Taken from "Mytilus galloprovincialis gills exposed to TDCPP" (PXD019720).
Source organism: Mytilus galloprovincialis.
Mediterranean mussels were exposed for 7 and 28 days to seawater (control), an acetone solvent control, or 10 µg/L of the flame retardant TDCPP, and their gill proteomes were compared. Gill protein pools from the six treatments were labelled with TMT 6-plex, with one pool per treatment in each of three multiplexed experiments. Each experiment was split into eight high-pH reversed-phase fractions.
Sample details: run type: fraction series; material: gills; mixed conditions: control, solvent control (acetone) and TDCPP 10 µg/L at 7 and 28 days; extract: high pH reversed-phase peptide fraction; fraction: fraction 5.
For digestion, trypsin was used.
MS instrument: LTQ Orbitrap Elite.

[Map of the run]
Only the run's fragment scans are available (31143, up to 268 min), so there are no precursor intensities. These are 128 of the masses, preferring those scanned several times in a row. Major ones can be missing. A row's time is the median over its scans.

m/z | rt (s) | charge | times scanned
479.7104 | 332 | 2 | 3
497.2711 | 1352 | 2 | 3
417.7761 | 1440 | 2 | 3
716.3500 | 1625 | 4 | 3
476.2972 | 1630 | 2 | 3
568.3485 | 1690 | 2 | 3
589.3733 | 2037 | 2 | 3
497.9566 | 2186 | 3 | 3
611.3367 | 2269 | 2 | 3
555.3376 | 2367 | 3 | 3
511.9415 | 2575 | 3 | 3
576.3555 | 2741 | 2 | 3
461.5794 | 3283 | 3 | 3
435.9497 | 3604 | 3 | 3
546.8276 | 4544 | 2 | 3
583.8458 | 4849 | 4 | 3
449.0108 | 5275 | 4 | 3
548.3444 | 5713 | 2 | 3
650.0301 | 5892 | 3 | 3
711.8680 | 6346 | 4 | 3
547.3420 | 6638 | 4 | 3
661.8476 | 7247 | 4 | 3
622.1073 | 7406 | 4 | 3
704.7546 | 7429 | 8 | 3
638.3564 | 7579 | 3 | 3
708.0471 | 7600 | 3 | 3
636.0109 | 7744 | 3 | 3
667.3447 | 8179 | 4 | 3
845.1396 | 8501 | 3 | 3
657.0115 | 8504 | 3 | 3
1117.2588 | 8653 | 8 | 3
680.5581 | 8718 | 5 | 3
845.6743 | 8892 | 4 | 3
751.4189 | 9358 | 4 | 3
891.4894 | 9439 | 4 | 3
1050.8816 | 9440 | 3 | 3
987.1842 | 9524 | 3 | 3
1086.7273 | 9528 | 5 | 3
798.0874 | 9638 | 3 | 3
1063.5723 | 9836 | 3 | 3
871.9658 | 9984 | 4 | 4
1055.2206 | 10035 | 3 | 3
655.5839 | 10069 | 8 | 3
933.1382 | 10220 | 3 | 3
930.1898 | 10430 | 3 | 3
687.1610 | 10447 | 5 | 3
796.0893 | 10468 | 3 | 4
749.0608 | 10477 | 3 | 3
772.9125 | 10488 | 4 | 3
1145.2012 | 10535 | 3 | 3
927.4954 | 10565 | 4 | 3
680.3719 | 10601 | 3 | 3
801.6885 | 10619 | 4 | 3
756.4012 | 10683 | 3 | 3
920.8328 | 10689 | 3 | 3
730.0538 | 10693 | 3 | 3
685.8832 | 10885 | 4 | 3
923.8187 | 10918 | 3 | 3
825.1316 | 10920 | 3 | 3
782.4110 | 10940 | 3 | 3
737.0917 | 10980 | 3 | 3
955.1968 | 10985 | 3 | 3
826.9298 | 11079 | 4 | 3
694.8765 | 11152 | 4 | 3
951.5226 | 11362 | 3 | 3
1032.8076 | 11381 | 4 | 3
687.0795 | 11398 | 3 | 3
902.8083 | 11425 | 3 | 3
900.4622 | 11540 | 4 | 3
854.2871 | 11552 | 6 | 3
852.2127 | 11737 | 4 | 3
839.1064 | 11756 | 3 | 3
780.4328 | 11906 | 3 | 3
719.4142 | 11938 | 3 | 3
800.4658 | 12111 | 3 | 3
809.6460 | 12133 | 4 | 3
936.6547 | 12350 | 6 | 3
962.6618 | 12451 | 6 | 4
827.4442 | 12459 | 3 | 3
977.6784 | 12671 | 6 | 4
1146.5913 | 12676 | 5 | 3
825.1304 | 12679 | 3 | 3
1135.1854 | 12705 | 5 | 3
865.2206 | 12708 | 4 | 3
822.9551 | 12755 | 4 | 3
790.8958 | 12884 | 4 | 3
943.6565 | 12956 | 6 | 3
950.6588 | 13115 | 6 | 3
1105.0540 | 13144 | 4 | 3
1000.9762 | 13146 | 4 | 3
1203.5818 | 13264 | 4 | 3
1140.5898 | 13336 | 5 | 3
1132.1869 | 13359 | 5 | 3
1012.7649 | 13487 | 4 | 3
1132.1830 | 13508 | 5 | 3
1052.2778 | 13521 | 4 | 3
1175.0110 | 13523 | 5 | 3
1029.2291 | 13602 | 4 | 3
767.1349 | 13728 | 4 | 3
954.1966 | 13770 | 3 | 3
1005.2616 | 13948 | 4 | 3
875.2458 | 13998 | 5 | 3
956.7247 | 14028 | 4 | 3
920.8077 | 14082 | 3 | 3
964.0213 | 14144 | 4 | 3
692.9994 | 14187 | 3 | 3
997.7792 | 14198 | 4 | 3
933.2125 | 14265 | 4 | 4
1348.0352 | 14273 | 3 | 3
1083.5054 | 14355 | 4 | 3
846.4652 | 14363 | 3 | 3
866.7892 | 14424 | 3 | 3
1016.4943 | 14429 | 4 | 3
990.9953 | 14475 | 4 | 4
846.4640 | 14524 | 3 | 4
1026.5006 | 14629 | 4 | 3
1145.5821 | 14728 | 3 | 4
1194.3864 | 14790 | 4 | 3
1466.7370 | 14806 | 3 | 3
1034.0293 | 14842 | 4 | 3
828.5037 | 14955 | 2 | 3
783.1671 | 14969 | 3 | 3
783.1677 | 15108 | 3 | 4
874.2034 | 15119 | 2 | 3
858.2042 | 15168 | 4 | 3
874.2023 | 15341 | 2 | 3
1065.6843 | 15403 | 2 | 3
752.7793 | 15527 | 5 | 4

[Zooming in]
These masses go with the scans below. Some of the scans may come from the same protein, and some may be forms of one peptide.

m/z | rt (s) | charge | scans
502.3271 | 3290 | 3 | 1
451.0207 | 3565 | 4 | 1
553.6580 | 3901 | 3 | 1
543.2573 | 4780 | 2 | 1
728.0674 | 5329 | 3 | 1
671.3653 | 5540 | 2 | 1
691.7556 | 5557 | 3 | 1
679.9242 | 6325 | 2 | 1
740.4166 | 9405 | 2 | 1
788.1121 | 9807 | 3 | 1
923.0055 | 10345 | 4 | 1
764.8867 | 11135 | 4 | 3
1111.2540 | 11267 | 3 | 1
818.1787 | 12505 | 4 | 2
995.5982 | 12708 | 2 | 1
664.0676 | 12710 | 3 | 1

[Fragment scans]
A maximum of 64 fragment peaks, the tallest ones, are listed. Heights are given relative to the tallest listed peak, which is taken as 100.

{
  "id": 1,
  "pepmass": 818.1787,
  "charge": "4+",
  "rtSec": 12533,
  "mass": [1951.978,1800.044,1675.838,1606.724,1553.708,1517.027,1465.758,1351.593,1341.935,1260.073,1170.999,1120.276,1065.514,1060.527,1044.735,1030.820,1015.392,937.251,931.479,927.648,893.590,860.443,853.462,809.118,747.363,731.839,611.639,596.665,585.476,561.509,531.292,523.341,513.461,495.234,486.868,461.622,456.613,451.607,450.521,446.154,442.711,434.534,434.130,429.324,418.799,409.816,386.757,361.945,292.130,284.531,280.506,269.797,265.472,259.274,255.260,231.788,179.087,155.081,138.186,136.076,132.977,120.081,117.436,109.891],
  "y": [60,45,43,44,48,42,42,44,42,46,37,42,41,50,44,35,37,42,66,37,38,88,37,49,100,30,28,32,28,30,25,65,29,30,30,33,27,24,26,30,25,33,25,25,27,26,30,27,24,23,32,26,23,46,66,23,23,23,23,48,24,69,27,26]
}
Peak labels: 747.363 is y6 | 860.443 is y7 | 120.081 is immonium F | 931.479 is y8 | 1060.527 is y9 | 136.076 is immonium Y | 531.292 is y4
Match: [+229.1629]-NVK[+229.1629]PEHYLYTMDFLEAISEELNR, probability 60%

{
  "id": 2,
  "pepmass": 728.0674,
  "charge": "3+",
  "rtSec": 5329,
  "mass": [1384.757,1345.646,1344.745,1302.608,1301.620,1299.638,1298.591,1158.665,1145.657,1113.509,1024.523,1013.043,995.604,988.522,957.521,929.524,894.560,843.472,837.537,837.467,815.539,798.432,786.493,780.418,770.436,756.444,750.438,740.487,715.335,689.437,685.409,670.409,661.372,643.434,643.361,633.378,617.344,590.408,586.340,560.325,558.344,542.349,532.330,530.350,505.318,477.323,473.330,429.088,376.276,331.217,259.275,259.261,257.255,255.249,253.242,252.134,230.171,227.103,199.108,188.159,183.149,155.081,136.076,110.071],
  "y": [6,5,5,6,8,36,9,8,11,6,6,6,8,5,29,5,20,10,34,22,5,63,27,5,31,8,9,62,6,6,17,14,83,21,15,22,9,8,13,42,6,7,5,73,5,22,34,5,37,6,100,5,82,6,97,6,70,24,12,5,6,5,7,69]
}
Peak labels: 661.372 is b4 | 530.350 is y3 | 230.171 is whole tag | 110.071 is immonium H | 798.432 is b5 | 740.487 is y5 | 560.325 is b3 | 376.276 is y1 | 473.330 is y2 | 837.537 is y6 | 770.436 is a5 | 227.103 is int PE | 633.378 is a4 | 643.434 is y4 | 894.560 is y7 | 643.361 is b4-H2O | 199.108 is int PE-CO | 995.604 is y8 | 1158.665 is y9 | 136.076 is immonium Y | 1024.523 is b7 | 252.134 is int GPP | 1384.757 is y11 | 331.217 is b1 | 532.330 is a3 | 155.081 is int GP | 780.418 is b5-H2O | 1345.646 is b10
Match: [+229.1629]-TTQTHPEYTGPPLGPK[+229.1629], probability 99%

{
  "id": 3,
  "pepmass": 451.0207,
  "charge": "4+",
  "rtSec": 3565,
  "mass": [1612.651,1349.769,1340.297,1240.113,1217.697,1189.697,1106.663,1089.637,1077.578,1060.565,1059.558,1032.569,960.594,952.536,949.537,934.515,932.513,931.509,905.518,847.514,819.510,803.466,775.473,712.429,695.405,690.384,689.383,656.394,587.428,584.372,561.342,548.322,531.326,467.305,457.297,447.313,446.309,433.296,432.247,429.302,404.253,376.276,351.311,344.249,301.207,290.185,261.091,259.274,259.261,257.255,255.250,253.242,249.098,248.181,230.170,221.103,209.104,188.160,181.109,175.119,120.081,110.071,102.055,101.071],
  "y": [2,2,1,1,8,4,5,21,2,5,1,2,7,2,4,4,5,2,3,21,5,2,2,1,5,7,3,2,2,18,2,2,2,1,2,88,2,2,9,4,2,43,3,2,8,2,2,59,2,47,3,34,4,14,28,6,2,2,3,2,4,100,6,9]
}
Peak labels: 110.071 is immonium H | 447.313 is y2 | 376.276 is y1 | 230.170 is whole tag | 847.514 is b3 | 1089.637 is b5 | 584.372 is y3 | 101.071 is immonium Q | 1217.697 is b6 | 960.594 is b4 | 102.055 is immonium E | 819.510 is a3 | 695.405 is y4-NH3 | 429.302 is y2-H2O | 1189.697 is a6 | 181.109 is int HA-CO | 587.428 is b1 | 209.104 is int HA | 261.091 is int ME | 712.429 is y4
Match: [+229.1629]-K[+229.1629]MEIEQHAK[+229.1629], probability 99%

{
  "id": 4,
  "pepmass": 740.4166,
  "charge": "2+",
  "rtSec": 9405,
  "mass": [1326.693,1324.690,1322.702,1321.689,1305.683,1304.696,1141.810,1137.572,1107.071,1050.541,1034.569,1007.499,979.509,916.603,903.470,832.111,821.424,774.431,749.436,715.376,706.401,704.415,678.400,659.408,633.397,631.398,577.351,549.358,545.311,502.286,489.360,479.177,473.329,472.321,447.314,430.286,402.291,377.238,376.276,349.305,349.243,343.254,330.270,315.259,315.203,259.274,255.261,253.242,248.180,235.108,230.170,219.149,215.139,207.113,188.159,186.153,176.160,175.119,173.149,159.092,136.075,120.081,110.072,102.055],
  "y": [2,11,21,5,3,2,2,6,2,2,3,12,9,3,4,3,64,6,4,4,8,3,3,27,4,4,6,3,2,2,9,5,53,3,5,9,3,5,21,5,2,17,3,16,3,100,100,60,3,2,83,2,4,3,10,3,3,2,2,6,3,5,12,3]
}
Peak labels: 230.170 is whole tag | 821.424 is b5 | 473.329 is y2 | 659.408 is y3 | 376.276 is y1 | 343.254 is b1 | 315.259 is a1 | 1007.499 is b6 | 979.509 is a6 | 430.286 is b2 | 706.401 is b4 | 577.351 is b3 | 1137.572 is y7 | 159.092 is immonium W | 774.431 is y4 | 120.081 is immonium F | 479.177 is int SFED | 903.470 is y5 | 102.055 is immonium E | 549.358 is a3 | 678.400 is a4 | 402.291 is a2 | 1050.541 is y6
Match: [+229.1629]-ISFEDWPK[+229.1629], probability 99%

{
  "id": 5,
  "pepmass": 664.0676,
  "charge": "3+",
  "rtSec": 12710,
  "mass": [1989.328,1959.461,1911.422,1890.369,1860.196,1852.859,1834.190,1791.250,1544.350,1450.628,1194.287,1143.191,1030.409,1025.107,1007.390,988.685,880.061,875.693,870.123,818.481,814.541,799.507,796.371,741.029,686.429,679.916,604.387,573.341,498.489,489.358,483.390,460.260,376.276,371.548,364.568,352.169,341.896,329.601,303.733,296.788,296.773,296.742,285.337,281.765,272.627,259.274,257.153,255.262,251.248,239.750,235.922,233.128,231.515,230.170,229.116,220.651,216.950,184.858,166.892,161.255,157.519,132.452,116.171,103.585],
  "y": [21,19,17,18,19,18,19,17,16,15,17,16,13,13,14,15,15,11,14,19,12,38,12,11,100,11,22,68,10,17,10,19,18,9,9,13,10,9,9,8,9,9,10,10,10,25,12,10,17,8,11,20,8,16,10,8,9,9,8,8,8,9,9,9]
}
Peak labels: 686.429 is b4 | 573.341 is b3 | 799.507 is b5 | 604.387 is y3 | 818.481 is y5 | 460.260 is b2 | 376.276 is y1 | 489.358 is y2 | 230.170 is whole tag
Match: [+229.1629]-ETLILPYLDVDLK[+229.1629], probability 99%

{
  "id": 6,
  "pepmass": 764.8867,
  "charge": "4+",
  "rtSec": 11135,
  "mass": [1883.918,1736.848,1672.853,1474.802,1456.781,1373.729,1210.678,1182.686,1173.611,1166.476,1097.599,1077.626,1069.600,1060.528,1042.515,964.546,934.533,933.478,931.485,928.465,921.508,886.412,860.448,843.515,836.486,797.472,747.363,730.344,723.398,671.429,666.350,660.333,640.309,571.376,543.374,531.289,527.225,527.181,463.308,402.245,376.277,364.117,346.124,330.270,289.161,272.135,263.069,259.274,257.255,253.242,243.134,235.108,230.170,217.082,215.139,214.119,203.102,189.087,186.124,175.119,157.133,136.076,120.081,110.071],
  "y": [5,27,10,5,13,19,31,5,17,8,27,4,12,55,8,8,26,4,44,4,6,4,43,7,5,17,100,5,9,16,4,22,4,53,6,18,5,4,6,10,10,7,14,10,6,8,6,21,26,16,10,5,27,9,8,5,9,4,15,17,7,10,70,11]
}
Peak labels: 747.363 is y6 | 120.081 is immonium F | 1060.528 is y9 | 571.376 is b3 | 931.485 is y8 | 860.448 is y7 | 1210.678 is b8 | 1736.848 is b12 | 230.170 is whole tag | 1097.599 is b7 | 934.533 is b6 | 660.333 is y5 | 531.289 is y4 | 797.472 is b5 | 1173.611 is y10 | 175.119 is y1 | 186.124 is a2 | 346.124 is int SEE | 1456.781 is b10-H2O | 1069.600 is a7 | 110.071 is immonium H | 1672.853 is b12-CH4SO | 136.076 is immonium Y | 402.245 is y3 | 243.134 is int LE | 217.082 is int SE | 1042.515 is y9-H2O | 272.135 is y2-NH3 | 215.139 is int LE-CO | 364.117 is int TM[+15.9949]D | 289.161 is y2 | 263.069 is int M[+15.9949]D | 1474.802 is b10 | 1883.918 is b13 | 1182.686 is a8 | 214.119 is b2 | 730.344 is y6-NH3 | 527.225 is int PEHY | 640.309 is int PEHYL | 189.087 is int SE-CO | 527.181 is int YTM[+15.9949]D
Match: NVK[+229.1629]PEHYLYTM[+15.9949]DFLEAISEELNR, probability 99%

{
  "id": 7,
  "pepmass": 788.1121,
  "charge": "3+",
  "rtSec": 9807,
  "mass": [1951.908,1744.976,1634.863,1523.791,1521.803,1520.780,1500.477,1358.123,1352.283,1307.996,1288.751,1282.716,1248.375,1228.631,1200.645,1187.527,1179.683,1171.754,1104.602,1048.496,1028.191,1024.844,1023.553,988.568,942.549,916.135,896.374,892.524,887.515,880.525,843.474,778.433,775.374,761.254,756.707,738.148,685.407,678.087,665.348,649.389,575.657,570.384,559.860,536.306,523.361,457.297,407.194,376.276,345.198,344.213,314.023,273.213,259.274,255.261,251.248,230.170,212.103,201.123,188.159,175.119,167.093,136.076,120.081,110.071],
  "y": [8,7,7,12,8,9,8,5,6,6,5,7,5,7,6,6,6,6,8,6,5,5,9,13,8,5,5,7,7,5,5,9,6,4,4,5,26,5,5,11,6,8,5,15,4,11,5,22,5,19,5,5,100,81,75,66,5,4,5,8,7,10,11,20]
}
Peak labels: 230.170 is whole tag | 685.407 is b4 | 376.276 is y1 | 344.213 is b1 | 988.568 is y6 | 457.297 is b2 | 120.081 is immonium F | 778.433 is y4 | 570.384 is b3 | 942.549 is b7 | 843.474 is b6 | 665.348 is y3
Match: [+229.1629]-NILN[+0.9840]GTVFREPILC[+57.0215]EK[+229.1629], probability 95%

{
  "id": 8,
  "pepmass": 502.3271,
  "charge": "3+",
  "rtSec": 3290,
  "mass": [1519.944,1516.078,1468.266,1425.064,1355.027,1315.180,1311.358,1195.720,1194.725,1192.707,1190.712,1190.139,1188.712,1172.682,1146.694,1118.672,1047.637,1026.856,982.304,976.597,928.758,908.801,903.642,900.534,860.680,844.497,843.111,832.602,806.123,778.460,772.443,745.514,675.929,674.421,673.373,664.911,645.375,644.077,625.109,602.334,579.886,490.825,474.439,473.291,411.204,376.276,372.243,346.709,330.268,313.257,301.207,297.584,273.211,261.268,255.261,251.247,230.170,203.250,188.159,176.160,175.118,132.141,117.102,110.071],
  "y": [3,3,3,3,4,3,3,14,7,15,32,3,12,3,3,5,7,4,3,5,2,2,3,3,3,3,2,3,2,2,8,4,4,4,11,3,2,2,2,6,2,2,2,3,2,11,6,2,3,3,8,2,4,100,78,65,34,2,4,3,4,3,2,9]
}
Peak labels: 230.170 is whole tag | 376.276 is y1 | 673.373 is b5 | 772.443 is b6 | 301.207 is b1 | 372.243 is b2 | 602.334 is b4 | 273.211 is a1 | 903.642 is y4 | 832.602 is y3 | 473.291 is b3 | 645.375 is a5
Match: [+229.1629]-AATEAVK[+229.1629]K[+229.1629], probability 90%

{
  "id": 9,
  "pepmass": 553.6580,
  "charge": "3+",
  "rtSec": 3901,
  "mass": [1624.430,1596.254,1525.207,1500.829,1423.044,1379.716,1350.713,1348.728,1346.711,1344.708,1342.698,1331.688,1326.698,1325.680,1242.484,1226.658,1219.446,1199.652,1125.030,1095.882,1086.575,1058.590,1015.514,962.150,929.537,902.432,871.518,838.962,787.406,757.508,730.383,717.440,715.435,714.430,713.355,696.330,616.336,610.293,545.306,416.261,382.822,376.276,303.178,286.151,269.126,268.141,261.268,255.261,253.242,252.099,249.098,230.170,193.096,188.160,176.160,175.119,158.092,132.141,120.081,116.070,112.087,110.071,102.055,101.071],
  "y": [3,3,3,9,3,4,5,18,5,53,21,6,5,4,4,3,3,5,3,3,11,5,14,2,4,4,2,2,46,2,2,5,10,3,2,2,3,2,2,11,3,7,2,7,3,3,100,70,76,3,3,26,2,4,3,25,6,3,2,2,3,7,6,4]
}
Peak labels: 787.406 is y7 | 230.170 is whole tag | 175.119 is y1 | 1015.514 is y9 | 416.261 is y3 | 286.151 is y2-NH3 | 102.055 is immonium E | 158.092 is y1-NH3 | 902.432 is y8 | 101.071 is immonium Q | 112.087 is immonium R-NH3 | 616.336 is y5 | 730.383 is y6 | 713.355 is y6-NH3 | 303.178 is y2 | 545.306 is y4
Match: [+229.1629]-GK[+229.1629]LDGNAELQR, probability 99%

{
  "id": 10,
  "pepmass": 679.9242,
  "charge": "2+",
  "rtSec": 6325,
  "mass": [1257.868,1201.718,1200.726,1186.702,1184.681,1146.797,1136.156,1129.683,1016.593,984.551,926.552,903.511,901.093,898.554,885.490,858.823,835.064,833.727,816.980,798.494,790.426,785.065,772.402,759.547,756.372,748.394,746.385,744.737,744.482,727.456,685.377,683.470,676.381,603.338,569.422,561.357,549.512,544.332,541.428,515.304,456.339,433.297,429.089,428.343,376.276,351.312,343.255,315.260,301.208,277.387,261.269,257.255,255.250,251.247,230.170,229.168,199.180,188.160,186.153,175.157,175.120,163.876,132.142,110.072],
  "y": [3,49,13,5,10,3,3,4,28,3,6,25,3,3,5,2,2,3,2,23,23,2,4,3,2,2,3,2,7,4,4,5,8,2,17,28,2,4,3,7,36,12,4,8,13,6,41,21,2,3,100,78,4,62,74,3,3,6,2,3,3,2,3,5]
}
Peak labels: 230.170 is whole tag | 343.255 is b1 | 456.339 is b2 | 561.357 is y3 | 1016.593 is y7 | 903.511 is y6 | 790.426 is y5 | 798.494 is b5 | 315.260 is a1 | 569.422 is b3 | 376.276 is y1 | 433.297 is y2 | 676.381 is y4 | 428.343 is a2 | 926.552 is b6 | 683.470 is b4 | 544.332 is y3-NH3 | 541.428 is a3 | 898.554 is a6
Match: [+229.1629]-LIINDQGK[+229.1629], probability 99%

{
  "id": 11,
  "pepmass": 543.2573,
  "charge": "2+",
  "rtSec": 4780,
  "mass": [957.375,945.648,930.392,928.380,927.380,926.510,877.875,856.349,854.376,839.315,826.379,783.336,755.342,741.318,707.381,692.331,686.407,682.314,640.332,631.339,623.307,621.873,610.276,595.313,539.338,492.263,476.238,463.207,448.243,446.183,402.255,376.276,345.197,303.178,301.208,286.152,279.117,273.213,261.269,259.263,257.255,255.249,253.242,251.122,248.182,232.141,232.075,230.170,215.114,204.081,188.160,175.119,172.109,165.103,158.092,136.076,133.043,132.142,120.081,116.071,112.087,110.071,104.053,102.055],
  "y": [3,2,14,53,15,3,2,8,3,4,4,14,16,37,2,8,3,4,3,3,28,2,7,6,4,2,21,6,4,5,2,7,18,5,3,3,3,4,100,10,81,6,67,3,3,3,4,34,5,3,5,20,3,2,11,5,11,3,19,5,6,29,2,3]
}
Peak labels: 741.318 is y6 | 230.170 is whole tag | 623.307 is b3 | 476.238 is b2 | 175.119 is y1 | 120.081 is immonium F | 345.197 is b1 | 755.342 is a4 | 783.336 is b4 | 158.092 is y1-NH3 | 133.043 is immonium C(cam) | 610.276 is y5 | 595.313 is a3 | 112.087 is immonium R-NH3 | 463.207 is y4 | 446.183 is y4-NH3 | 303.178 is y3 | 215.114 is y2-NH3 | 448.243 is a2 | 826.379 is a5 | 854.376 is b5 | 232.141 is y2 | 286.152 is y3-NH3 | 104.053 is immonium M
Match: [+229.1629]-DMFC[+57.0215]AGR, probability 99%

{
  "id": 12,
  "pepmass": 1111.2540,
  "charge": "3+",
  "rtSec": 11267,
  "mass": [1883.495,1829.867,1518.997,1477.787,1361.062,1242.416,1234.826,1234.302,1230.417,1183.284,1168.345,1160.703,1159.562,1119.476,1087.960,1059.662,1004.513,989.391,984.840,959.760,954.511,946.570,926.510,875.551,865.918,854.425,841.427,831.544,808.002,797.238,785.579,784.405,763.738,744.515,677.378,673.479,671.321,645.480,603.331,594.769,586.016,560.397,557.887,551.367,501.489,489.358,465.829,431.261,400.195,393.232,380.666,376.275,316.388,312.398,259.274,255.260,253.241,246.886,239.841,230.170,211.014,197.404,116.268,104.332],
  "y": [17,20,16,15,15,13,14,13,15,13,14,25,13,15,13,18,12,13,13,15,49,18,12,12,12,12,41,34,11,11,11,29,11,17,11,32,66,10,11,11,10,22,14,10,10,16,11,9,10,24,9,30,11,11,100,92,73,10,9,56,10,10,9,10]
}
Peak labels: 671.321 is b3 | 230.170 is whole tag | 954.511 is b6 | 841.427 is b5 | 831.544 is y6 | 673.479 is y4 | 376.275 is y1 | 784.405 is b4 | 1160.703 is y9 | 393.232 is b1 | 560.397 is y3 | 946.570 is y7 | 1059.662 is y8 | 744.515 is y5 | 489.358 is y2 | 926.510 is a6 | 400.195 is int RDQ
Match: [+229.1629]-YYDLGLPYRDQTDDQVTIDSALAIK[+229.1629], probability 99%

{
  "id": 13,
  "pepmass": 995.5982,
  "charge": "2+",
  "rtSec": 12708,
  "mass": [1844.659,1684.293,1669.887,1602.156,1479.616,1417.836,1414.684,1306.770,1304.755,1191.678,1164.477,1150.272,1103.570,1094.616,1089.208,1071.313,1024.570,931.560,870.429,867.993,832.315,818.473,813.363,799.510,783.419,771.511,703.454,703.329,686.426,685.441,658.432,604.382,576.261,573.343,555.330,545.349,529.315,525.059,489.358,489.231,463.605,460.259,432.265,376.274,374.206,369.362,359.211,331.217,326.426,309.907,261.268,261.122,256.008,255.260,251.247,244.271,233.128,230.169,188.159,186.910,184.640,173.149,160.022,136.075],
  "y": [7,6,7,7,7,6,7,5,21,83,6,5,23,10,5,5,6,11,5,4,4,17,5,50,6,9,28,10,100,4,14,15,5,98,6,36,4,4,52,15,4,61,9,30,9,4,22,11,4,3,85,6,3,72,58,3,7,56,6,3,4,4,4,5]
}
Same neutral mass as scan 5, at another charge and at about the same time. Shared peaks include that scan's b2, b3, b4, b5, y1, y2, y3 and y5.
Peak labels: 686.426 is b4 | 573.343 is b3 | 1191.678 is y8 | 460.259 is b2 | 230.169 is whole tag | 489.358 is y2 | 799.510 is b5 | 545.349 is a3 | 376.274 is y1 | 703.454 is y4 | 359.211 is b1 | 1304.755 is y9 | 818.473 is y5 | 489.231 is int PYLD | 604.382 is y3 | 658.432 is a4 | 931.560 is y6 | 331.217 is a1 | 1094.616 is y7 | 703.329 is int PYLDVD | 432.265 is a2 | 771.511 is a5 | 374.206 is int LPY | 233.128 is int PY-CO | 261.122 is int PY | 555.330 is b3-H2O | 1417.836 is y10 | 136.075 is immonium Y | 685.441 is y4-H2O
Match: [+229.1629]-ETLILPYLDVDLK[+229.1629], probability 99%

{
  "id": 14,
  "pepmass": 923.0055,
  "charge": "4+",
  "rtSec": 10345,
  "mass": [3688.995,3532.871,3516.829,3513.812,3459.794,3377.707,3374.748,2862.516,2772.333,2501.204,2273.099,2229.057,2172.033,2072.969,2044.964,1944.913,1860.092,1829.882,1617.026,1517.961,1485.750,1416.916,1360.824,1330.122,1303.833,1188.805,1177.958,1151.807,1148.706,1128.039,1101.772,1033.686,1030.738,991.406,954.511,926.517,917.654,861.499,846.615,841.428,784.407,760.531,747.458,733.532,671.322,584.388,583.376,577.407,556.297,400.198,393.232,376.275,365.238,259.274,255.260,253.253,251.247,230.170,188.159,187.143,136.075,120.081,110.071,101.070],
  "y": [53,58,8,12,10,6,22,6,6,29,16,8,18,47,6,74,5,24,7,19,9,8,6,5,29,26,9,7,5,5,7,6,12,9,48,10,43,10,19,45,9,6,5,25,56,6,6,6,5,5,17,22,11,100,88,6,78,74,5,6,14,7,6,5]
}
Against scan 12, this peptide measures about 357.25 Da heavier. Recurring here: scan 12's b1, b3, b4, b5, b6 and y1. Moved by the same mass: scan 12's y2 to 846.615 (y3 here), y3 to 917.654 (y4 here), y4 to 1030.738 (y5 here), y5 to 1101.772 (y6 here), y6 to 1188.805 (y7 here).
Peak labels: 1944.913 is b14 | 230.170 is whole tag | 671.322 is b3 | 3688.995 is precursor | 954.511 is b6 | 2072.969 is b15 | 841.428 is b5 | 917.654 is y4 | 1303.833 is y8 | 2501.204 is b19 | 1188.805 is y7 | 733.532 is y2 | 1829.882 is b13 | 376.275 is y1 | 1517.961 is y10 | 846.615 is y3 | 2172.033 is b16 | 393.232 is b1 | 2273.099 is b17 | 136.075 is immonium Y | 1030.738 is y5 | 365.238 is a1 | 926.517 is a6 | 1485.750 is b10 | 784.407 is b4 | 1416.916 is y9 | 1101.772 is y6 | 1617.026 is y11 | 2772.333 is b22 | 2044.964 is a15 | 556.297 is b2 | 101.070 is immonium Q | 1128.039 is b17-H2O++
Match: [+229.1629]-YYDLGLPYRDQTDDQVTIDSALAIK[+229.1629]K[+229.1629], probability 99%

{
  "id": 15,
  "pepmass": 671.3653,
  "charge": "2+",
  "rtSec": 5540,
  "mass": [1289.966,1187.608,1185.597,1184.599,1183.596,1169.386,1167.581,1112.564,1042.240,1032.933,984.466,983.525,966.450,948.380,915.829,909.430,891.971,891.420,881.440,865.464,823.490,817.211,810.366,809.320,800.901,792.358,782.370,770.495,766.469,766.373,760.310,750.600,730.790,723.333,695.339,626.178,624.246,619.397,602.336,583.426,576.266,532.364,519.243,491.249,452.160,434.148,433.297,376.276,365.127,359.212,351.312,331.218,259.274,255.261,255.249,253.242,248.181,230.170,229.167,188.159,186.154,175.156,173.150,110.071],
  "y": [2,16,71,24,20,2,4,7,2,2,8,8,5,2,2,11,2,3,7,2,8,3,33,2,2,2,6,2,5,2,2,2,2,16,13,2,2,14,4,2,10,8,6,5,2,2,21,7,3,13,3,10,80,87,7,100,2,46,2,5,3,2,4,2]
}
Peak labels: 230.170 is whole tag | 810.366 is b5 | 433.297 is y2 | 723.333 is b4 | 619.397 is y4 | 359.212 is b1 | 695.339 is a4 | 909.430 is b6 | 331.218 is a1 | 576.266 is b3 | 823.490 is y6 | 983.525 is y7 | 532.364 is y3 | 376.276 is y1 | 881.440 is a6 | 519.243 is b2 | 782.370 is a5 | 491.249 is a2 | 766.469 is y5 | 966.450 is b7 | 891.420 is b6-H2O | 365.127 is int C[+57.0215]GF | 452.160 is int C[+57.0215]GFS | 792.358 is b5-H2O
Match: [+229.1629]-EC[+57.0215]GFSVGK[+229.1629], probability 99%

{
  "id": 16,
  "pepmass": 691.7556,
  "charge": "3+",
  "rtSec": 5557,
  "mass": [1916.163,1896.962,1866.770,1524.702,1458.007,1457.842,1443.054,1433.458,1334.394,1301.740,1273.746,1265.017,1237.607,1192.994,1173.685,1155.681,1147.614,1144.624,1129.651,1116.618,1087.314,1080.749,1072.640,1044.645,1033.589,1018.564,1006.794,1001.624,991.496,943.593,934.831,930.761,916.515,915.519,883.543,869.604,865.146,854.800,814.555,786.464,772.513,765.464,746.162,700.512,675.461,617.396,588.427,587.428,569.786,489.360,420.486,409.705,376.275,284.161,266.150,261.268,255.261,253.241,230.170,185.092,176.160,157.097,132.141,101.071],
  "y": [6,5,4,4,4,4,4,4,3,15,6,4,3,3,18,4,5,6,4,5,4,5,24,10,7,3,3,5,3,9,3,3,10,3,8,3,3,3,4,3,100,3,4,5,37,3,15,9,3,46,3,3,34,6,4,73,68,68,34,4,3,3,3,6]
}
Peak labels: 772.513 is y5 | 489.360 is y2 | 675.461 is y4 | 230.170 is whole tag | 376.275 is y1 | 1072.640 is b5 | 1173.685 is b6 | 1301.740 is b7 | 588.427 is y3 | 1044.645 is a5 | 587.428 is b1 | 943.593 is b4 | 883.543 is y6-NH3 | 101.071 is immonium Q | 284.161 is int PSV | 1273.746 is a7 | 1001.624 is y7 | 700.512 is b2 | 185.092 is int PS | 814.555 is b3 | 1155.681 is b6-H2O | 266.150 is int PSV-H2O | 157.097 is int PS-CO
Match: [+229.1629]-K[+229.1629]LNEETQPSVLK[+229.1629], probability 99%

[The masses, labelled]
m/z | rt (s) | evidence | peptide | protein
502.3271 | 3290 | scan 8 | [+229.1629]-AATEAVK[+229.1629]K[+229.1629] | T-complex protein 1 subunit eta (A0A8B6BDM5)
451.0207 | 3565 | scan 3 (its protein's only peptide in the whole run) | [+229.1629]-K[+229.1629]MEIEQHAK[+229.1629] | Large subunit ribosomal protein L37Ae (A0A8B6EP29) (rests on one peptide)
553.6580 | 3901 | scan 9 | [+229.1629]-GK[+229.1629]LDGNAELQR | a variant or close relative of Isocitrate dehydrogenase [NADP] (I1VYX4)
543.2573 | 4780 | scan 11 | [+229.1629]-DMFC[+57.0215]AGR | T-complex protein 1 subunit eta (A0A8B6BDM5)
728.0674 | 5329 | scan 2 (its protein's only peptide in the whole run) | [+229.1629]-TTQTHPEYTGPPLGPK[+229.1629] | Transgelin (A0A8B6CXE7) (rests on one peptide)
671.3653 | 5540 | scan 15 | [+229.1629]-EC[+57.0215]GFSVGK[+229.1629] | Glutathione S-transferase sigma 2 (J7IEQ6)
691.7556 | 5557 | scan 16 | [+229.1629]-K[+229.1629]LNEETQPSVLK[+229.1629] | Glutathione S-transferase sigma 2 (J7IEQ6)
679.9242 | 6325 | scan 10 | [+229.1629]-LIINDQGK[+229.1629] | T-complex protein 1 subunit eta (A0A8B6BDM5)
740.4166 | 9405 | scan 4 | [+229.1629]-ISFEDWPK[+229.1629] | a variant or close relative of Glutathione S-transferase sigma 2 (J7IEQ6)
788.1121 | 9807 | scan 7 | [+229.1629]-NILN[+0.9840]GTVFREPILC[+57.0215]EK[+229.1629] | Isocitrate dehydrogenase [NADP] (I1VYX4)
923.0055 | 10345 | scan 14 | [+229.1629]-YYDLGLPYRDQTDDQVTIDSALAIK[+229.1629]K[+229.1629] | Isocitrate dehydrogenase [NADP] (I1VYX4)
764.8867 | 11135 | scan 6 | NVK[+229.1629]PEHYLYTM[+15.9949]DFLEAISEELNR | Isocitrate dehydrogenase [NADP] (I1VYX4)
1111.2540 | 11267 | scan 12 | [+229.1629]-YYDLGLPYRDQTDDQVTIDSALAIK[+229.1629] | Isocitrate dehydrogenase [NADP] (I1VYX4)
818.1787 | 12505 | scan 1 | [+229.1629]-NVK[+229.1629]PEHYLYTMDFLEAISEELNR (uncertain) | Isocitrate dehydrogenase [NADP] (I1VYX4), if the peptide is right
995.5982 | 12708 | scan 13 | [+229.1629]-ETLILPYLDVDLK[+229.1629] | Isocitrate dehydrogenase [NADP] (I1VYX4)
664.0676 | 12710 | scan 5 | [+229.1629]-ETLILPYLDVDLK[+229.1629] | Isocitrate dehydrogenase [NADP] (I1VYX4)

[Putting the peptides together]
- Scans 4, 15 and 16: 3 peptides of Glutathione S-transferase sigma 2 (J7IEQ6) or of its close relatives.
- Scans 5, 6, 7, 9, 12, 13 and 14: 6 peptides of Isocitrate dehydrogenase [NADP] (I1VYX4) or of its close relatives. Scan 1 may belong here too.
- Scans 8, 10 and 11: 3 peptides of T-complex protein 1 subunit eta (MGAL_10B032682, A0A8B6BDM5). These scans cover residues 47-54, 127-134 and 306-312 of its 542 residues.